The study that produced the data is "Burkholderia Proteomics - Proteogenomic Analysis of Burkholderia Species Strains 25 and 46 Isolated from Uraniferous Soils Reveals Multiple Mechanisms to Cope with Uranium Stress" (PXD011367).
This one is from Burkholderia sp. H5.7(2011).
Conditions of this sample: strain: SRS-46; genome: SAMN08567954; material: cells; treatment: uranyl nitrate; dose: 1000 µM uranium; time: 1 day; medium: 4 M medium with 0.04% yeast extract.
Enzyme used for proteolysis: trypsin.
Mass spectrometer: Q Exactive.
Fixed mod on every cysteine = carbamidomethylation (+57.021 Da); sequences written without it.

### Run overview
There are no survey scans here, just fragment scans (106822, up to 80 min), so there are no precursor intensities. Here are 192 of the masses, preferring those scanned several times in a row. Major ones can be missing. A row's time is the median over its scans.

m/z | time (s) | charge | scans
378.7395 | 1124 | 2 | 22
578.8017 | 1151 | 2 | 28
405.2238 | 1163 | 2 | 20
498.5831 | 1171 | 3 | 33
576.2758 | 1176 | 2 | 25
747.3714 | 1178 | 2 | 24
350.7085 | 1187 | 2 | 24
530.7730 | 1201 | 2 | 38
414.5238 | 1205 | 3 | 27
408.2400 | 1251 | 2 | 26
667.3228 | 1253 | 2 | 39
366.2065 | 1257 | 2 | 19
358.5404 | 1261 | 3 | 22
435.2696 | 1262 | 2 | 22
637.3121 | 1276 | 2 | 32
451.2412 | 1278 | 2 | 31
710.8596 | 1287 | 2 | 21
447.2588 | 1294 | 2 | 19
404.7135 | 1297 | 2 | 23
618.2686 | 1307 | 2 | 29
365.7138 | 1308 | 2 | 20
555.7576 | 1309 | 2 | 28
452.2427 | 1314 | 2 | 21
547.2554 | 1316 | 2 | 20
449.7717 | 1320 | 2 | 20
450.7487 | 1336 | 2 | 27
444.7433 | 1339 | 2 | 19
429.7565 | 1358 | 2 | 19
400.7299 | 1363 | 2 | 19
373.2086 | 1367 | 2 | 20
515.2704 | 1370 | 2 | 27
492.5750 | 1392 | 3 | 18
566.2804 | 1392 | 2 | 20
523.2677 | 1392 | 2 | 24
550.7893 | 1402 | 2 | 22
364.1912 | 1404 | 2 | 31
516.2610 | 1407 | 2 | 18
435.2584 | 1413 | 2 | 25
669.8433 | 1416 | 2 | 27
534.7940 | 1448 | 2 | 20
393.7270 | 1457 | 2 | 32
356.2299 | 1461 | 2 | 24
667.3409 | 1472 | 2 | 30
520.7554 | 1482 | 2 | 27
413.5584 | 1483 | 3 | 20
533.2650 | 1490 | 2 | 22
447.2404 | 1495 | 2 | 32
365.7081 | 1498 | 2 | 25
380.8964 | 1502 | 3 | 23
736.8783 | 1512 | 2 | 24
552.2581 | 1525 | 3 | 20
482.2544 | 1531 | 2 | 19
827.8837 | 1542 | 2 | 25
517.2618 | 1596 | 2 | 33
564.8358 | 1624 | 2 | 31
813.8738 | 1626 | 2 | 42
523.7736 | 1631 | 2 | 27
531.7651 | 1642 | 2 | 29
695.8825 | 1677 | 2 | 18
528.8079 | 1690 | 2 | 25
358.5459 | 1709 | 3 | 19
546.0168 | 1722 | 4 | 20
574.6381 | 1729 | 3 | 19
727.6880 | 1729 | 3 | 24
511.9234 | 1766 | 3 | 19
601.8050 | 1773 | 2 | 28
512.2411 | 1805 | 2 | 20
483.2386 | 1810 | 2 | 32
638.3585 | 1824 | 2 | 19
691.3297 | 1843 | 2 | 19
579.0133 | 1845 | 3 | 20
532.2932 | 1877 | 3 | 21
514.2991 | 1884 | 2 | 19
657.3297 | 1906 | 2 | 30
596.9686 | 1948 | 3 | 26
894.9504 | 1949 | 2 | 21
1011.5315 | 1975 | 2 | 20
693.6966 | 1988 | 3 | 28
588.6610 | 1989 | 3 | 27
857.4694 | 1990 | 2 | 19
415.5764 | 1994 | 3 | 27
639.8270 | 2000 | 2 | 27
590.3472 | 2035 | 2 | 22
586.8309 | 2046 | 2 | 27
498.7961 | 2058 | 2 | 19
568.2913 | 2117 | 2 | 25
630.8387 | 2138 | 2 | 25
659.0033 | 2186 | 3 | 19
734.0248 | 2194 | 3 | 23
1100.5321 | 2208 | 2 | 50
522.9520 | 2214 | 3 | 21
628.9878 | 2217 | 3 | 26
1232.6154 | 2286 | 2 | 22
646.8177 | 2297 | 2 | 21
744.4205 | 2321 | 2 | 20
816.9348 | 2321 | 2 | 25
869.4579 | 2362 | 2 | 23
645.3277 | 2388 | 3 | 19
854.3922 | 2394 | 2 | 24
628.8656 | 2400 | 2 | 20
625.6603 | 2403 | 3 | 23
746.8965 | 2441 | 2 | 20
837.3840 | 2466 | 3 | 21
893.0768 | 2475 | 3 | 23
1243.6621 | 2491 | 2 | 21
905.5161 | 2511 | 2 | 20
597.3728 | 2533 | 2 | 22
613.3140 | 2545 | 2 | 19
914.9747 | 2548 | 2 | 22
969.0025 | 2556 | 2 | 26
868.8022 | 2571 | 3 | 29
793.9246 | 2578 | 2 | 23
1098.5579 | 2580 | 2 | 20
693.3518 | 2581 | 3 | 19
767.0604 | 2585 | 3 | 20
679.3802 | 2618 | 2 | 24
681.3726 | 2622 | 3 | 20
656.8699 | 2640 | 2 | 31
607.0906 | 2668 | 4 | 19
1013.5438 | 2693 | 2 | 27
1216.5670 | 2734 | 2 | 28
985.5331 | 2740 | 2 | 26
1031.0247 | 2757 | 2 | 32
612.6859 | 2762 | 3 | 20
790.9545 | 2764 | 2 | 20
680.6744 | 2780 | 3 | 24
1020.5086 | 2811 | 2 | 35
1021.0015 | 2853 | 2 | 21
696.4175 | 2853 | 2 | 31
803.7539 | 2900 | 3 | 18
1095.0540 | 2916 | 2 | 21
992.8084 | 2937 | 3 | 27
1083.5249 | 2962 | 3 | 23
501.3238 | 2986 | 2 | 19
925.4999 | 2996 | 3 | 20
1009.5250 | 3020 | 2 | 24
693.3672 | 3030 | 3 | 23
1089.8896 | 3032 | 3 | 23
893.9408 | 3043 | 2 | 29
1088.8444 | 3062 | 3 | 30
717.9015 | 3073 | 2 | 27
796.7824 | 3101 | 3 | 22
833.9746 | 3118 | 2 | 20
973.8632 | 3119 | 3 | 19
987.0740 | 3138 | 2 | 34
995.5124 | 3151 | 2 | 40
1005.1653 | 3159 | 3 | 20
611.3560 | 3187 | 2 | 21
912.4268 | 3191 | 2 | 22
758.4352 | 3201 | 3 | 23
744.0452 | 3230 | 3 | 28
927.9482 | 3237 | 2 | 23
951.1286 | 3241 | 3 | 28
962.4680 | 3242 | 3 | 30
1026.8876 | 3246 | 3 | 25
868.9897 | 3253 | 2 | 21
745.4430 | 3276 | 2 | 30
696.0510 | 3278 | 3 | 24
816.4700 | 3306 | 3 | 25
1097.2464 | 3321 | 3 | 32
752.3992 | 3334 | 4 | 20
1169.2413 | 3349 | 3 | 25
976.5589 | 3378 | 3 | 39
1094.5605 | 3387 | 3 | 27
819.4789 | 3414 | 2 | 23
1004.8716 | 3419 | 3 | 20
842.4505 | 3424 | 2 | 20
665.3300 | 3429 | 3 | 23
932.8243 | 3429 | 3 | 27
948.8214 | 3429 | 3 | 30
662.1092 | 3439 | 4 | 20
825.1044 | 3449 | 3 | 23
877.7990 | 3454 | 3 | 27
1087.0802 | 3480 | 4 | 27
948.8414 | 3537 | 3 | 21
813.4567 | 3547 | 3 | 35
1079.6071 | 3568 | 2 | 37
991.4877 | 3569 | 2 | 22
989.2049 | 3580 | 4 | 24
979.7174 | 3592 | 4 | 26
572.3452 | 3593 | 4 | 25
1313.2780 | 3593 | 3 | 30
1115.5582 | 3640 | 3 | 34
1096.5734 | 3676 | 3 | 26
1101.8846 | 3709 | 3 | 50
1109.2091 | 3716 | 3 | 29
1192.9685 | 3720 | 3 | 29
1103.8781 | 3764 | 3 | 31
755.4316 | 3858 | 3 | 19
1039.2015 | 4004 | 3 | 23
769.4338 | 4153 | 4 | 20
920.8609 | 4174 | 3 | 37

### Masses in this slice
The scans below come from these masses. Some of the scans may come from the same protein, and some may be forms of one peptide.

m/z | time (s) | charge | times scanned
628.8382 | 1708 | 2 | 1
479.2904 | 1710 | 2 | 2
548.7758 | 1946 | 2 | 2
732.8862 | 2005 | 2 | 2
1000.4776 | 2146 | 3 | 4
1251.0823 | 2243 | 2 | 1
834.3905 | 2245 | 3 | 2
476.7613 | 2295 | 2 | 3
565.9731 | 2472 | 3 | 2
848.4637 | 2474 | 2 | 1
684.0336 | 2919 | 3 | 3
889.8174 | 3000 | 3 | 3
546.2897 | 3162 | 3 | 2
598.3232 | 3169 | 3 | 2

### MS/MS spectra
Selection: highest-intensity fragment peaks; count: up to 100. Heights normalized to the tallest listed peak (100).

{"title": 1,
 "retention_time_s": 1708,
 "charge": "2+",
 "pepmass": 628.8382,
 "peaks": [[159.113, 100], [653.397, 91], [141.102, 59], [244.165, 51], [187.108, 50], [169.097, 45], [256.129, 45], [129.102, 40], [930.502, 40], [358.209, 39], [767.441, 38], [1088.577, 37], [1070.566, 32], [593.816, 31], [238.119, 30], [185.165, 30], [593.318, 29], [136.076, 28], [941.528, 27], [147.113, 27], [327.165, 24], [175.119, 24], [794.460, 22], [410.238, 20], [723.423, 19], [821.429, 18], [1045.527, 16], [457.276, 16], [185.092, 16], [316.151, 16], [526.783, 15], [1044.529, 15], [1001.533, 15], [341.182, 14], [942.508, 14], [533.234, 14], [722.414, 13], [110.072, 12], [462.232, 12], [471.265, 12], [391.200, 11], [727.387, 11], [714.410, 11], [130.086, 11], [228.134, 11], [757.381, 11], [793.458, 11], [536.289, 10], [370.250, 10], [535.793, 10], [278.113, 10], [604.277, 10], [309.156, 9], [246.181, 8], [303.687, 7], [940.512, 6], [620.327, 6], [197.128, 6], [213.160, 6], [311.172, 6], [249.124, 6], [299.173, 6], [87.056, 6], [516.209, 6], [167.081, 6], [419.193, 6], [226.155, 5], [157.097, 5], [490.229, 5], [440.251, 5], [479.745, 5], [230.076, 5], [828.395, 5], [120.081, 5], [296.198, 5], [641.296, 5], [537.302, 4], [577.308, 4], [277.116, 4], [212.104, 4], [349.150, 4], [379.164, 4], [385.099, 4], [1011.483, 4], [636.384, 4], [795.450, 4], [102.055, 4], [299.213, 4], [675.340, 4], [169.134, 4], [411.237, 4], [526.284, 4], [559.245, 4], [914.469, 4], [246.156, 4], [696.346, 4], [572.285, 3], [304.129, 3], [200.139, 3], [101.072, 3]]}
Marked peaks:
87.056	Imm-N
129.102	y1-H2O+
130.086	y1-NH3+
136.076	Imm-Y
141.102	a2+
147.113	y1+
157.097	int. PS-CO
167.081	int. PS-H2O
169.097	b2+
169.134	int. PV-CO
185.092	int. PS
197.128	int. PV
212.104	int. NP
226.155	y2-H2O+
228.134	a3+
238.119	b3-H2O+
244.165	y2+
256.129	b3+
278.113	int. YN
296.198	int. PVV
299.173	a4+
309.156	b4-H2O+
311.172	int. NPV
327.165	b4+
341.182	y3-NH3+
349.150	int. AYN
358.209	y3+
410.238	int. NPVV
419.193	int. PSAY
440.251	y4-NH3+
457.276	y4+
462.232	a5+
490.229	b5+
533.234	int. PSAYN
593.318	y11++
593.816	y11++ 13C
604.277	b6+
620.327	parent-NH3++
653.397	y6+
767.441	y7+
930.502	y8+
1001.533	y9+
1070.566	y10-H2O+
1088.577	y10+
Peptide call: APSAYNPVVNPK - very strong
Source protein: Penicillin-binding protein 1A (VL15_22165, A0A0J5ZKR6, Burkholderia cepacia)

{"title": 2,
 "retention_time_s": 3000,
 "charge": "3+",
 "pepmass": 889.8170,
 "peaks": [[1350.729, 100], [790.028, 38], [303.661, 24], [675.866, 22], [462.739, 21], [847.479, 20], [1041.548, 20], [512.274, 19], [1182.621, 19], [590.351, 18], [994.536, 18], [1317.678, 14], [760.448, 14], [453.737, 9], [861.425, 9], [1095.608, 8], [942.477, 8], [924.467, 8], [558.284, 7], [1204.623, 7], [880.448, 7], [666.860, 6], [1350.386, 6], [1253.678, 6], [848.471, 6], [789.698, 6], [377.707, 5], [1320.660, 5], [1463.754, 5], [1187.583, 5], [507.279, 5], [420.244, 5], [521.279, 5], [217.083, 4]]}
Marked peaks:
217.083	b2+
377.707	b7++
462.739	b9-H2O++
512.274	b10-H2O++
521.279	b10++
558.284	b5+
666.860	y14-H2O++
675.866	y14++
924.467	b9-H2O+
942.477	b9+
1041.548	b10+
1187.583	b11-NH3+
1204.623	b11+
1253.678	y13+
1350.729	y14+
Peptide call: TDVKNPVSTVYLPTATFSGLGLSATK - strong
Source protein: Porin domain-containing protein (WJ33_21090, A0A103RPL9, Burkholderia ubonensis)

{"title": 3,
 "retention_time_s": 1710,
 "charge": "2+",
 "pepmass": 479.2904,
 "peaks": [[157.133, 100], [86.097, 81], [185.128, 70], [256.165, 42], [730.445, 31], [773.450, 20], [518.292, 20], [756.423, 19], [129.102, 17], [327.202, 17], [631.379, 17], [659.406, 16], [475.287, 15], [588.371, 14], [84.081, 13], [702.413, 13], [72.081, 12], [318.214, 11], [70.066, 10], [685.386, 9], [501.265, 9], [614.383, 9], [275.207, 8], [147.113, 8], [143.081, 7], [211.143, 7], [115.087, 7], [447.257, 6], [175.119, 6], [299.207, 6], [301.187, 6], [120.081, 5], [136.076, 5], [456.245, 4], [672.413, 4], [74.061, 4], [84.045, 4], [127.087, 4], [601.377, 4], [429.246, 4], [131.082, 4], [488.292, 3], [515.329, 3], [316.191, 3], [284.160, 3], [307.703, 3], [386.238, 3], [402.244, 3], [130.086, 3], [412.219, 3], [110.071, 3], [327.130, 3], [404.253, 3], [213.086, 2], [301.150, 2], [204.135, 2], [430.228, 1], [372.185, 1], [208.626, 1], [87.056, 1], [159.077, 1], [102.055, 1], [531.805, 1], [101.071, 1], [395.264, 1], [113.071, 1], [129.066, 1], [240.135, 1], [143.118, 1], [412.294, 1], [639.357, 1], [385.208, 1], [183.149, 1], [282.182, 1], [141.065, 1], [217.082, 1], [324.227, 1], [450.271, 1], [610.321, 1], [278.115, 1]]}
Marked peaks: nothing assigned
Peptide call: unknown

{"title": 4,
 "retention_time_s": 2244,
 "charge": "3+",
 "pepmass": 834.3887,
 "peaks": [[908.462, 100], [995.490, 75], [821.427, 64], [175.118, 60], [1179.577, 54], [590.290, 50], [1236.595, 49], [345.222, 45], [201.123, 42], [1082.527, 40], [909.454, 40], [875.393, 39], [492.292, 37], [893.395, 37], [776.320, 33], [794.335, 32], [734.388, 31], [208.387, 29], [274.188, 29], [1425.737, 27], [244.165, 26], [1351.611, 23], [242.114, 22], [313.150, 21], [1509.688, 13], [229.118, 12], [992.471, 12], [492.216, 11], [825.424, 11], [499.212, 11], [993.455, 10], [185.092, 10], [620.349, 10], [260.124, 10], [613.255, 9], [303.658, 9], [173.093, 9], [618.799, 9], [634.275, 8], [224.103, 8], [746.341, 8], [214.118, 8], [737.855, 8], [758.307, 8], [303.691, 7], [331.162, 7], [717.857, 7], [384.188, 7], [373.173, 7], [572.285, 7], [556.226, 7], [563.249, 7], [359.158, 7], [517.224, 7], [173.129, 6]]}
Marked peaks:
173.093	int. TA
175.118	y1+
185.092	int. PS
242.114	b3-H2O+
260.124	b3+
274.188	y2+
313.150	b4-H2O+
331.162	b4+
345.222	y3+
359.158	int. TAAD
373.173	int. VGTD
384.188	b5-H2O+
492.292	y4+
499.212	b6-H2O+
517.224	b6+
556.226	b7-H2O+
590.290	y11++
613.255	b8-H2O+
618.799	y12++
620.349	y5+
734.388	y6+
746.341	y15-H2O++
776.320	b9-H2O+
794.335	b9+
821.427	y7+
875.393	b10-H2O+
893.395	b10+
908.462	y8+
992.471	b11+
995.490	y9+
1082.527	y10+
1179.577	y11+
1236.595	y12+
1351.611	y13+
1509.688	y15+
Peptide call: TGTAADGGYVVGTDGPSSSSNQFAVR - very strong
Source protein: Porin domain-containing protein (WJ33_21090, A0A103RPL9, Burkholderia ubonensis)

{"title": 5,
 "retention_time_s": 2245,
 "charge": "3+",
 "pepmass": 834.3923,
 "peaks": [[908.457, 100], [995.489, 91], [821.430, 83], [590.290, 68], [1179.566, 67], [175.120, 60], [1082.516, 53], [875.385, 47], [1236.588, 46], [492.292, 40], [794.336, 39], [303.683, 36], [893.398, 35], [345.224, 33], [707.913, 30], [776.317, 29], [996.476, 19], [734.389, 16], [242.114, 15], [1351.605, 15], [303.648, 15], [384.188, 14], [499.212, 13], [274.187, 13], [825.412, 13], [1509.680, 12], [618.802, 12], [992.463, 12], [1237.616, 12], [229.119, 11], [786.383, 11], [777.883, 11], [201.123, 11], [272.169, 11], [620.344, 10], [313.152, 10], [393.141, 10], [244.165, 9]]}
The same precursor as scan 4 and at about the same time. The peaks in common include scan 4's y9+, y10+, y11+, y11++, y12+, y12++, y13+ and y15+.
Marked peaks:
175.120	y1+
242.114	b3-H2O+
274.187	y2+
313.152	b4-H2O+
345.224	y3+
384.188	b5-H2O+
393.141	int. DGGY
492.292	y4+
499.212	b6-H2O+
590.290	y11++
618.802	y12++
620.344	y5+
734.389	y6+
776.317	b9-H2O+
794.336	b9+
821.430	y7+
875.385	b10-H2O+
893.398	b10+
908.457	y8+
992.463	b11+
995.489	y9+
1082.516	y10+
1179.566	y11+
1236.588	y12+
1351.605	y13+
1509.680	y15+
Peptide call: TGTAADGGYVVGTDGPSSSSNQFAVR - very strong
Source protein: Porin domain-containing protein (WJ33_21090, A0A103RPL9, Burkholderia ubonensis)

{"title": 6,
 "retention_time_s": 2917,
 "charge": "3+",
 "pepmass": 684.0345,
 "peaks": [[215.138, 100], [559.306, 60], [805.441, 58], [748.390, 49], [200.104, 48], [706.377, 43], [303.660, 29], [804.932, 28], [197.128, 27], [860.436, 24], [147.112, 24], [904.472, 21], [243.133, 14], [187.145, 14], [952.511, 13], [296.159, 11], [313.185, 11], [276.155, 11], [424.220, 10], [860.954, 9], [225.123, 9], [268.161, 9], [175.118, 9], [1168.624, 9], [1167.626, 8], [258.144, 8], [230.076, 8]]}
Marked peaks:
147.112	y1+
200.104	int. AQ
215.138	a2+
225.123	b2-H2O+
230.076	int. GGD
243.133	b2+
258.144	y2-H2O+
276.155	y2+
296.159	b3-H2O+
313.185	int. IAQ
424.220	b4-H2O+
559.306	y5+
706.377	y6+
748.390	y14++
804.932	y15++
805.441	y7+
904.472	y17++
952.511	y8+
1167.626	y10+
1168.624	y10+ 13C
Peptide call: EIAQLGGDVSKFVFPSVEK - very strong
Source protein: Phosphopantetheine adenylyltransferase (coaD, A0A1R1J5T7, Burkholderia ubonensis)

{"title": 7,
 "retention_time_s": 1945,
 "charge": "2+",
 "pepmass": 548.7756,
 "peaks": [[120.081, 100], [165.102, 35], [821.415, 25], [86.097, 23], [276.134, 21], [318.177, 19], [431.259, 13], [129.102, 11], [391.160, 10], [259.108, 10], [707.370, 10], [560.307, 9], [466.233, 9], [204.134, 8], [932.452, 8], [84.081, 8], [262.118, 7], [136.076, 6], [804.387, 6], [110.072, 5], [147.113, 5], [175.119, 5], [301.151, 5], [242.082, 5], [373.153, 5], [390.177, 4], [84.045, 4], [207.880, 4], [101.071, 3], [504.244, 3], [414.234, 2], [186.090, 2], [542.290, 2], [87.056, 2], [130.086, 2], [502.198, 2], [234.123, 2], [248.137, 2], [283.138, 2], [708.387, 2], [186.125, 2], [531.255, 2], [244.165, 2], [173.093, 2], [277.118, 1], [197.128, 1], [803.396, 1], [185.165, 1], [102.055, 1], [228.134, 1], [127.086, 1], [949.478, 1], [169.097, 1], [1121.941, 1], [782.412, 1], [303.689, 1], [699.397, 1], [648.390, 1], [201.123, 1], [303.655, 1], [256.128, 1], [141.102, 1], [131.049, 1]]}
Marked peaks:
84.045	Imm-E-H2O
84.081	Imm-K-NH3
86.097	Imm-L/I
87.056	Imm-N
101.071	Imm-Q
102.055	Imm-E
120.081	Imm-F
129.102	y1-H2O+
130.086	y1-NH3+
147.113	y1+
186.125	y2-H2O+
204.134	y2+
228.134	int. IN
234.123	int. NF-CO
248.137	a2+
259.108	b2-NH3+
262.118	int. NF
276.134	b2+
277.118	int. FE
301.151	y3-NH3+
318.177	y3+
373.153	b3-NH3+
390.177	b3+
391.160	int. NFE
414.234	y4-NH3+
431.259	y4+
466.233	y8-H2O++
504.244	int. NFEI
542.290	y5-H2O+
560.307	y5+
707.370	y6+
803.396	y7-H2O+
804.387	y7-NH3+
821.415	y7+
932.452	y8-NH3+
949.478	y8+
Peptide call: FQNFEINGK - very strong
Source protein: Porin domain-containing protein (WJ33_21090, A0A103RPL9, Burkholderia ubonensis)

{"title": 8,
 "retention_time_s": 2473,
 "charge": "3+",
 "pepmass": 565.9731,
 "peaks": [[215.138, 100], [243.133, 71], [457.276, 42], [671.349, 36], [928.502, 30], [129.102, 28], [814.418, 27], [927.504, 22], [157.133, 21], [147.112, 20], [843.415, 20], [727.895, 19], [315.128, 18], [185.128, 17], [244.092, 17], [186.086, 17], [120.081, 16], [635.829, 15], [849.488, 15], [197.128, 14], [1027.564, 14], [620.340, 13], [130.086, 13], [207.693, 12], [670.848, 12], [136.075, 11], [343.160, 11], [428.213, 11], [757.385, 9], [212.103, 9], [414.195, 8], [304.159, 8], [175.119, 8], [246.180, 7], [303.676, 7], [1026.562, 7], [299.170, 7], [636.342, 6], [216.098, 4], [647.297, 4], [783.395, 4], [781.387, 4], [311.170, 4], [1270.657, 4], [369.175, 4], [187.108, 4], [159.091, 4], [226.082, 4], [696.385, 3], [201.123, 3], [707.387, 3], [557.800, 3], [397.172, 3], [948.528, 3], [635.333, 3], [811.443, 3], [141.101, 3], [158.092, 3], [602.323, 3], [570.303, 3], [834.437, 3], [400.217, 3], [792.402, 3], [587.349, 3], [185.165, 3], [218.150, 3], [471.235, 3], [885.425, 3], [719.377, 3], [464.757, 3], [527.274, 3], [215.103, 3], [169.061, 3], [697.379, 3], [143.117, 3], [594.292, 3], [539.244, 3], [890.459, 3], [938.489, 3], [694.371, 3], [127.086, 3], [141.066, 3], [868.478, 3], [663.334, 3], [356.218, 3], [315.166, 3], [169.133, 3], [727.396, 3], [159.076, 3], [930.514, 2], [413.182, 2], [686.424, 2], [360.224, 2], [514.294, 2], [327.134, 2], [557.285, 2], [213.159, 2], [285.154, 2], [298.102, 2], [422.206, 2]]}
Marked peaks:
129.102	y1-H2O+
130.086	y1-NH3+
136.075	Imm-Y
147.112	y1+
157.133	int. IA-CO
158.092	int. AN-CO
185.128	int. IA
185.165	int. VL-CO
186.086	int. AN
212.103	int. PN
213.159	int. VL
215.138	a2+
216.098	int. NE-CO
226.082	int. NE-H2O
243.133	b2+
244.092	int. NE
246.180	y2+
299.170	int. IAN
311.170	int. PNV
315.128	int. ANE
343.160	int. NEV
356.218	b3+
360.224	y3+
414.195	int. ANEV
428.213	int. EIAN
457.276	y4+
471.235	int. LGHY
620.340	y5+
635.333	y11++
670.848	y12++
727.396	y13++
757.385	y6+
783.395	y14-NH3++
814.418	y7+
927.504	y8+
1026.562	y9+
Peptide call: LEIANEVLGHYPNVK - very strong
Source protein: Phosphopantetheine adenylyltransferase (coaD, A0A1R1J5T7, Burkholderia ubonensis)

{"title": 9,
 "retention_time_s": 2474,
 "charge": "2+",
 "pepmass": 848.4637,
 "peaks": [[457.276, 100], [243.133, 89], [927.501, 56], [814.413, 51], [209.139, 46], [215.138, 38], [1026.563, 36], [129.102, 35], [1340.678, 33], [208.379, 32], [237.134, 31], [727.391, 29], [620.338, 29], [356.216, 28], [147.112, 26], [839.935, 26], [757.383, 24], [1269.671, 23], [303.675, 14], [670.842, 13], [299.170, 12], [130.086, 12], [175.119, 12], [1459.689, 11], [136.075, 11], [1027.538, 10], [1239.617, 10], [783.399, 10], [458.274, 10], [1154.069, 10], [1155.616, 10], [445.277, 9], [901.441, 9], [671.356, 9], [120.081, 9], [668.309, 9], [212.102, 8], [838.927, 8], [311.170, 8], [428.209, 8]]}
The same neutral mass as scan 8, at another charge and at about the same time. The peaks in common include scan 8's y1+, y4+, y5+, y7+, y8+, y9+, y12++ and y13++.
Marked peaks:
129.102	y1-H2O+
130.086	y1-NH3+
136.075	Imm-Y
147.112	y1+
212.102	int. PN
215.138	a2+
243.133	b2+
299.170	int. IAN
311.170	int. PNV
356.216	b3+
428.209	int. EIAN
457.276	y4+
620.338	y5+
670.842	y12++
727.391	y13++
783.399	y14-NH3++
814.413	y7+
839.935	parent-NH3++
927.501	y8+
1026.563	y9+
1155.616	y10+
1239.617	b11+
1269.671	y11+
1340.678	y12+
Peptide call: LEIANEVLGHYPNVK - very strong
Source protein: Phosphopantetheine adenylyltransferase (coaD, A0A1R1J5T7, Burkholderia ubonensis)

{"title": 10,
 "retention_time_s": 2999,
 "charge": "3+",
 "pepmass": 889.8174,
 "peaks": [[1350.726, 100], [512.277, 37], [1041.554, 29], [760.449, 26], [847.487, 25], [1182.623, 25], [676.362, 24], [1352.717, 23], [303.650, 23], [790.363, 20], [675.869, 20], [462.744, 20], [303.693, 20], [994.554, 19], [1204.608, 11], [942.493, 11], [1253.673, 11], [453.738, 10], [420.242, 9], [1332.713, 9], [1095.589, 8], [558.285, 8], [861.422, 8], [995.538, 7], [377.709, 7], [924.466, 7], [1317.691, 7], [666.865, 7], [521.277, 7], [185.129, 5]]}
Same precursor as scan 2 and at about the same time. Recurring here: scan 2's b7++, b9+, b10+, b10++, b11+, y13+, y14+ and y14++.
Marked peaks:
377.709	b7++
462.744	b9-H2O++
512.277	b10-H2O++
521.277	b10++
558.285	b5+
666.865	y14-H2O++
675.869	y14++
924.466	b9-H2O+
942.493	b9+
1041.554	b10+
1204.608	b11+
1253.673	y13+
1317.691	b12+
1332.713	y14-H2O+
1350.726	y14+
Peptide call: TDVKNPVSTVYLPTATFSGLGLSATK - strong
Source protein: Porin domain-containing protein (WJ33_21090, A0A103RPL9, Burkholderia ubonensis)

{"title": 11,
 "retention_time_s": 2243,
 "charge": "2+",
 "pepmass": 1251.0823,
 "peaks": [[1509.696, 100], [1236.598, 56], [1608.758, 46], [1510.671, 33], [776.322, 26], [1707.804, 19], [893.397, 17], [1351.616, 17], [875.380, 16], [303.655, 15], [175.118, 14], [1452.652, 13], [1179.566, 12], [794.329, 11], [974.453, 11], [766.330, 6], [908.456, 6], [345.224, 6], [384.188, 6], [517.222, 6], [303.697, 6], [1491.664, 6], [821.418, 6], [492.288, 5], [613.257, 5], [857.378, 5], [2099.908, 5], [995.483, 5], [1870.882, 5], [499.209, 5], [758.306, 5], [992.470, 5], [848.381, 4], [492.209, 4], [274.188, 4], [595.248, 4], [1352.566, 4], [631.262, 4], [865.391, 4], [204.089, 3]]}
Same neutral mass as scan 5, at another charge and at about the same time. The peaks in common include that scan's y4+, y7+, y8+, y9+, y11+, y12+, y13+ and y15+.
Marked peaks:
175.118	y1+
274.188	y2+
345.224	y3+
384.188	b5-H2O+
492.288	y4+
499.209	b6-H2O+
517.222	b6+
613.257	b8-H2O+
631.262	b8+
766.330	a9+
776.322	b9-H2O+
794.329	b9+
821.418	y7+
875.380	b10-H2O+
893.397	b10+
908.456	y8+
974.453	b11-H2O+
992.470	b11+
995.483	y9+
1179.566	y11+
1236.598	y12+
1351.616	y13+
1452.652	y14+
1491.664	y15-H2O+
1509.696	y15+
1608.758	y16+
1707.804	y17+
1870.882	y18+
Peptide call: TGTAADGGYVVGTDGPSSSSNQFAVR - very strong
Source protein: Porin domain-containing protein (WJ33_21090, A0A103RPL9, Burkholderia ubonensis)

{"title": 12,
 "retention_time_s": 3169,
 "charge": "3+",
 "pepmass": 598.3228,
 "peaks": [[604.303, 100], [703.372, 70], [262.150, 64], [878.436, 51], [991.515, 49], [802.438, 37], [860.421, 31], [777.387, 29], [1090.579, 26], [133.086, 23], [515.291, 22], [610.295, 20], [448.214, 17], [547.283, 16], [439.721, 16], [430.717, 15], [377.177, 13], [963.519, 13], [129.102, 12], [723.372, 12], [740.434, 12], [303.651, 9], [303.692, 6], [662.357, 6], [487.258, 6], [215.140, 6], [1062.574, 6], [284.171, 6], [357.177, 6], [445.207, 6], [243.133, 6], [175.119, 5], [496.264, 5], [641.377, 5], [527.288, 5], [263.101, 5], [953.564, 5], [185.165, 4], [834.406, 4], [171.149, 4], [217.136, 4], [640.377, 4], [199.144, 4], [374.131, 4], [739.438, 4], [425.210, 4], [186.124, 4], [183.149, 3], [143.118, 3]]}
Marked peaks:
171.149	int. VV-CO
175.119	y1+
199.144	int. VV
215.140	int. TL
262.150	y2+
263.101	int. FD
377.177	y3+
430.717	b8-H2O++
439.721	b8++
448.214	y4+
487.258	b9-H2O++
496.264	b9++
515.291	b5+
547.283	y5+
604.303	y6+
662.357	b6+
703.372	y7+
777.387	b7+
802.438	y8+
860.421	b8-H2O+
878.436	b8+
963.519	a9+
991.515	b9+
1090.579	b10+
Peptide call: RASSIFDTLVVGVADSR - very strong
Source protein: Phosphopantetheine adenylyltransferase (coaD, A0A1R1J5T7, Burkholderia ubonensis)

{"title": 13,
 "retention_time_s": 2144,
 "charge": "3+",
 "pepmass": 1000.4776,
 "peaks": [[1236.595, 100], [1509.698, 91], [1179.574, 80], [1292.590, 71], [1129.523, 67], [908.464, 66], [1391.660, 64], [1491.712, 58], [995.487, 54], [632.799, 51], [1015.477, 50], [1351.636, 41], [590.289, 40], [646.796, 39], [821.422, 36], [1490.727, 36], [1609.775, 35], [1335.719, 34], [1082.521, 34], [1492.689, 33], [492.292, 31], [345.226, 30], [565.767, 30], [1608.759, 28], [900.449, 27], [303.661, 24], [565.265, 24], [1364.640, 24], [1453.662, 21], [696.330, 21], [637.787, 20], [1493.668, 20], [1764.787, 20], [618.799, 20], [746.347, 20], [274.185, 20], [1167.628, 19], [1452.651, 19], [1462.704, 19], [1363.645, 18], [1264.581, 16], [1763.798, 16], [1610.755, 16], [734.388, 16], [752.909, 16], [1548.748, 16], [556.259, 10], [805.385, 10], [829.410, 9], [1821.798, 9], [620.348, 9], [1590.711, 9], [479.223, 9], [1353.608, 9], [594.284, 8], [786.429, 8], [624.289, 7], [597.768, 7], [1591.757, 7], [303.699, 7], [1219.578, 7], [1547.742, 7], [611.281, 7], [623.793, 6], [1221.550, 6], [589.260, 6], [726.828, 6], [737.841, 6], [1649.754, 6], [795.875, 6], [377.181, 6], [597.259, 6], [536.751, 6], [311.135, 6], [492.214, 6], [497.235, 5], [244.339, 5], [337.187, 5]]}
Compared with scan 5, the neutral mass is about 498.26 Da heavier. The peaks in common include scan 5's y8+, y9+, y10+, y11+, y11++, y12+, y12++ and y15+. Moved by the same mass: scan 5's b9+ to 1292.590 (b14+ here), b10+ to 1391.660 (b15+ here), b11+ to 1490.727 (b16+ here).
Marked peaks:
274.185	y2+
345.226	y3+
377.181	int. GGYV
492.292	y4+
536.751	b12++
556.259	b13-H2O++
565.265	b13++
565.767	b13++ 13C
590.289	y11++
618.799	y12++
620.348	y5+
637.787	b14-H2O++
646.796	b14++
696.330	b15++
726.828	y14++
734.388	y6+
746.347	y15-H2O++
795.875	y16-H2O++
821.422	y7+
829.410	b9+
900.449	b10+
908.464	y8+
995.487	y9+
1015.477	b11+
1082.521	y10+
1129.523	b13+
1179.574	y11+
1219.578	y12-NH3+
1236.595	y12+
1264.581	a14+
1292.590	b14+
1351.636	y13+
1363.645	b29++
1391.660	b15+
1452.651	y14+
1453.662	y14+ 13C
1490.727	b16+
1491.712	y15-H2O+
1492.689	y15-NH3+
1509.698	y15+
1547.742	b17+
1591.757	y16-NH3+
1608.759	y16+
1609.775	y16+ 13C
1763.798	b19+
1764.787	b19+ 13C
Peptide call: VAGDRTGTAADGGYVVGTDGPSSSSNQFAVR - very strong
Source protein: Porin domain-containing protein (WJ33_21090, A0A103RPL9, Burkholderia ubonensis)

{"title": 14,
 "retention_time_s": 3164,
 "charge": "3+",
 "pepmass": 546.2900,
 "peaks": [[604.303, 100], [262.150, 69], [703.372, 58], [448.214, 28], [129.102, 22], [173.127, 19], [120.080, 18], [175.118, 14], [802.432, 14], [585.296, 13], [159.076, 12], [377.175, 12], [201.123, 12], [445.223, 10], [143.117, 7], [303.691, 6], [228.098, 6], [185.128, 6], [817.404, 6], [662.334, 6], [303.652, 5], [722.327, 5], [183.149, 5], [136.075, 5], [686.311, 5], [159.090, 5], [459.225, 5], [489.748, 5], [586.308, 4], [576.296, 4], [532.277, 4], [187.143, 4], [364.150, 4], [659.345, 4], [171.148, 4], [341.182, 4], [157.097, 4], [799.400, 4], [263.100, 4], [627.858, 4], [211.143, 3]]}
Relative to scan 12, the neutral mass is about 156.10 Da lighter. Shared peaks include that scan's y1+, y2+, y3+, y4+, y6+, y7+ and y8+. Shifted by that mass: scan 12's b8+ to 722.327 (b7+ here).
Marked peaks:
120.080	Imm-F
129.102	int. VG-CO
157.097	int. VG
159.076	b2+
173.127	int. SI-CO
175.118	y1+
201.123	int. SI
228.098	b3-H2O+
262.150	y2+
263.100	int. FD
341.182	b4-H2O+
364.150	int. FDT
377.175	y3+
448.214	y4+
604.303	y6+
703.372	y7+
722.327	b7+
802.432	y8+
817.404	b8-H2O+
Peptide call: ASSIFDTLVVGVADSR - very strong
Source protein: Phosphopantetheine adenylyltransferase (coaD, A0A1R1J5T7, Burkholderia ubonensis)

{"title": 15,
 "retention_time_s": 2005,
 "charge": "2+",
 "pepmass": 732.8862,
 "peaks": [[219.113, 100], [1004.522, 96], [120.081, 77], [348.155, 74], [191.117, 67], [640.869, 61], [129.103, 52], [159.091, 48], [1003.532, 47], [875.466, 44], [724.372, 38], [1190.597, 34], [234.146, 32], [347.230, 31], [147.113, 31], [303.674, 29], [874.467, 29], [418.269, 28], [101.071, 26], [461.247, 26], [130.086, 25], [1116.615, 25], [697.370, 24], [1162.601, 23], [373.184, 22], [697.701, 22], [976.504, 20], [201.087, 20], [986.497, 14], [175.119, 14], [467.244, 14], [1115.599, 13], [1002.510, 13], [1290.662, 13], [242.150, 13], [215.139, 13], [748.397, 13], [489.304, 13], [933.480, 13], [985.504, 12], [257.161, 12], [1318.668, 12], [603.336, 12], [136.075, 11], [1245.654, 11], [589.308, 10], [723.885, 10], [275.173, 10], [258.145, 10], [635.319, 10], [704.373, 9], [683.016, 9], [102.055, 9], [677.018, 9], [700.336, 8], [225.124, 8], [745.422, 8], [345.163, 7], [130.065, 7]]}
Marked peaks:
101.071	Imm-Q
129.103	y1-H2O+
130.086	y1-NH3+
136.075	Imm-Y
147.113	y1+
159.091	Imm-W
257.161	y2-H2O+
258.145	y2-NH3+
275.173	y2+
373.184	b3+
461.247	y3+
467.244	b8++
589.308	y5+
635.319	b5+
700.336	y6-NH3+
723.885	parent-H2O++
724.372	parent-NH3++
748.397	b6+
933.480	b8+
976.504	y8-NH3+
986.497	b9-H2O+
1004.522	b9+
1162.601	a10+
1190.597	b10+
1290.662	y11-H2O+
1318.668	b11+
Peptide call: RTDVYLQGAWQK - very strong
Source protein: Porin domain-containing protein (WJ33_21090, A0A103RPL9, Burkholderia ubonensis)
Likely also present: FAELQEQQAALSK (2+, m/z 731.88): b2+ 219.113, y2+ 234.146, y3+ 347.230, b3+ 348.155, y4+ 418.269, y5+ 489.304, y7+ 745.422, y8+ 874.467

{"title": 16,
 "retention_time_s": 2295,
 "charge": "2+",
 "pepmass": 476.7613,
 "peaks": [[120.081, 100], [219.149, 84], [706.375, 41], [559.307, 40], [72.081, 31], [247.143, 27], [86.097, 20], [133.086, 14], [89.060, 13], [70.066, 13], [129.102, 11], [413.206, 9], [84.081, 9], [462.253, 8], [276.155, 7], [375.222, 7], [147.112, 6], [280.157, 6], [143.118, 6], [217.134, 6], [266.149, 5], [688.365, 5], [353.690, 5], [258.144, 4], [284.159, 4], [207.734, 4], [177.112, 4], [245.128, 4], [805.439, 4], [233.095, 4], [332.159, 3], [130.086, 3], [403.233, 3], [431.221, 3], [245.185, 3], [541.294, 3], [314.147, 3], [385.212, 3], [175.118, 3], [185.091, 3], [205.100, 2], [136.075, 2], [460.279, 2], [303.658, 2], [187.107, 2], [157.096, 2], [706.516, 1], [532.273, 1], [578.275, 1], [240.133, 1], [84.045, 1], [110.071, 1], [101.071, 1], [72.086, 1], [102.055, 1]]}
Against scan 6, the neutral mass is about 1097.57 Da lighter. Recurring here: scan 6's y1+, y2+, y5+, y6+ and y7+.
Marked peaks:
70.066	Imm-P
72.081	Imm-V
84.045	Imm-E-H2O
84.081	Imm-K-NH3
102.055	Imm-E
120.081	Imm-F
129.102	y1-H2O+
130.086	y1-NH3+
147.112	y1+
157.096	int. PS-CO
185.091	int. PS
187.107	int. SV
217.134	int. FP-CO
219.149	a2+
245.128	int. FP
247.143	b2+
258.144	y2-H2O+
266.149	int. PSV-H2O
276.155	y2+
280.157	y5++
284.159	int. PSV
314.147	int. FPS-H2O
332.159	int. FPS
353.690	y6++
375.222	y3+
462.253	y4+
541.294	y5-H2O+
559.307	y5+
688.365	y6-H2O+
706.375	y6+
805.439	y7+
Peptide call: FVFPSVEK - very strong
Source protein: Phosphopantetheine adenylyltransferase (coaD, A0A1R1J5T7, Burkholderia ubonensis)

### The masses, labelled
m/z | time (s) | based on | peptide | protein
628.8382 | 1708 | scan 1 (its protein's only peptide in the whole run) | APSAYNPVVNPK | Penicillin-binding protein 1A (A0A0J5ZKR6) (rests on one peptide)
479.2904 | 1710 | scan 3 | no label | -
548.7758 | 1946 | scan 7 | FQNFEINGK | Porin domain-containing protein (A0A103RPL9)
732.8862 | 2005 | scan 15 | RTDVYLQGAWQK | Porin domain-containing protein (A0A103RPL9)
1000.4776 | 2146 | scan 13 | VAGDRTGTAADGGYVVGTDGPSSSSNQFAVR | Porin domain-containing protein (A0A103RPL9)
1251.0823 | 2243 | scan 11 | TGTAADGGYVVGTDGPSSSSNQFAVR | Porin domain-containing protein (A0A103RPL9)
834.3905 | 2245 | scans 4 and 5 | TGTAADGGYVVGTDGPSSSSNQFAVR | Porin domain-containing protein (A0A103RPL9)
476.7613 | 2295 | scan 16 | FVFPSVEK | coaD
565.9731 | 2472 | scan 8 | LEIANEVLGHYPNVK | coaD
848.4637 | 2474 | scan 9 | LEIANEVLGHYPNVK | coaD
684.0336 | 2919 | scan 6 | EIAQLGGDVSKFVFPSVEK | coaD
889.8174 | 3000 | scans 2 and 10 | TDVKNPVSTVYLPTATFSGLGLSATK | Porin domain-containing protein (A0A103RPL9)
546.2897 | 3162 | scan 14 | ASSIFDTLVVGVADSR | coaD
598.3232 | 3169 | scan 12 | RASSIFDTLVVGVADSR | coaD

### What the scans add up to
- Scans 2, 4, 5, 7, 10, 11, 13 and 15: 5 peptides of Porin domain-containing protein (WJ33_21090, A0A103RPL9, Burkholderia ubonensis). These scans cover residues 259-293 and 338-380 of its 387 residues.
- Scans 6, 8, 9, 12, 14 and 16: 5 peptides of Phosphopantetheine adenylyltransferase (coaD, A0A1R1J5T7, Burkholderia ubonensis). These scans cover residues 23-39, 51-65 and 133-151 of its 166 residues.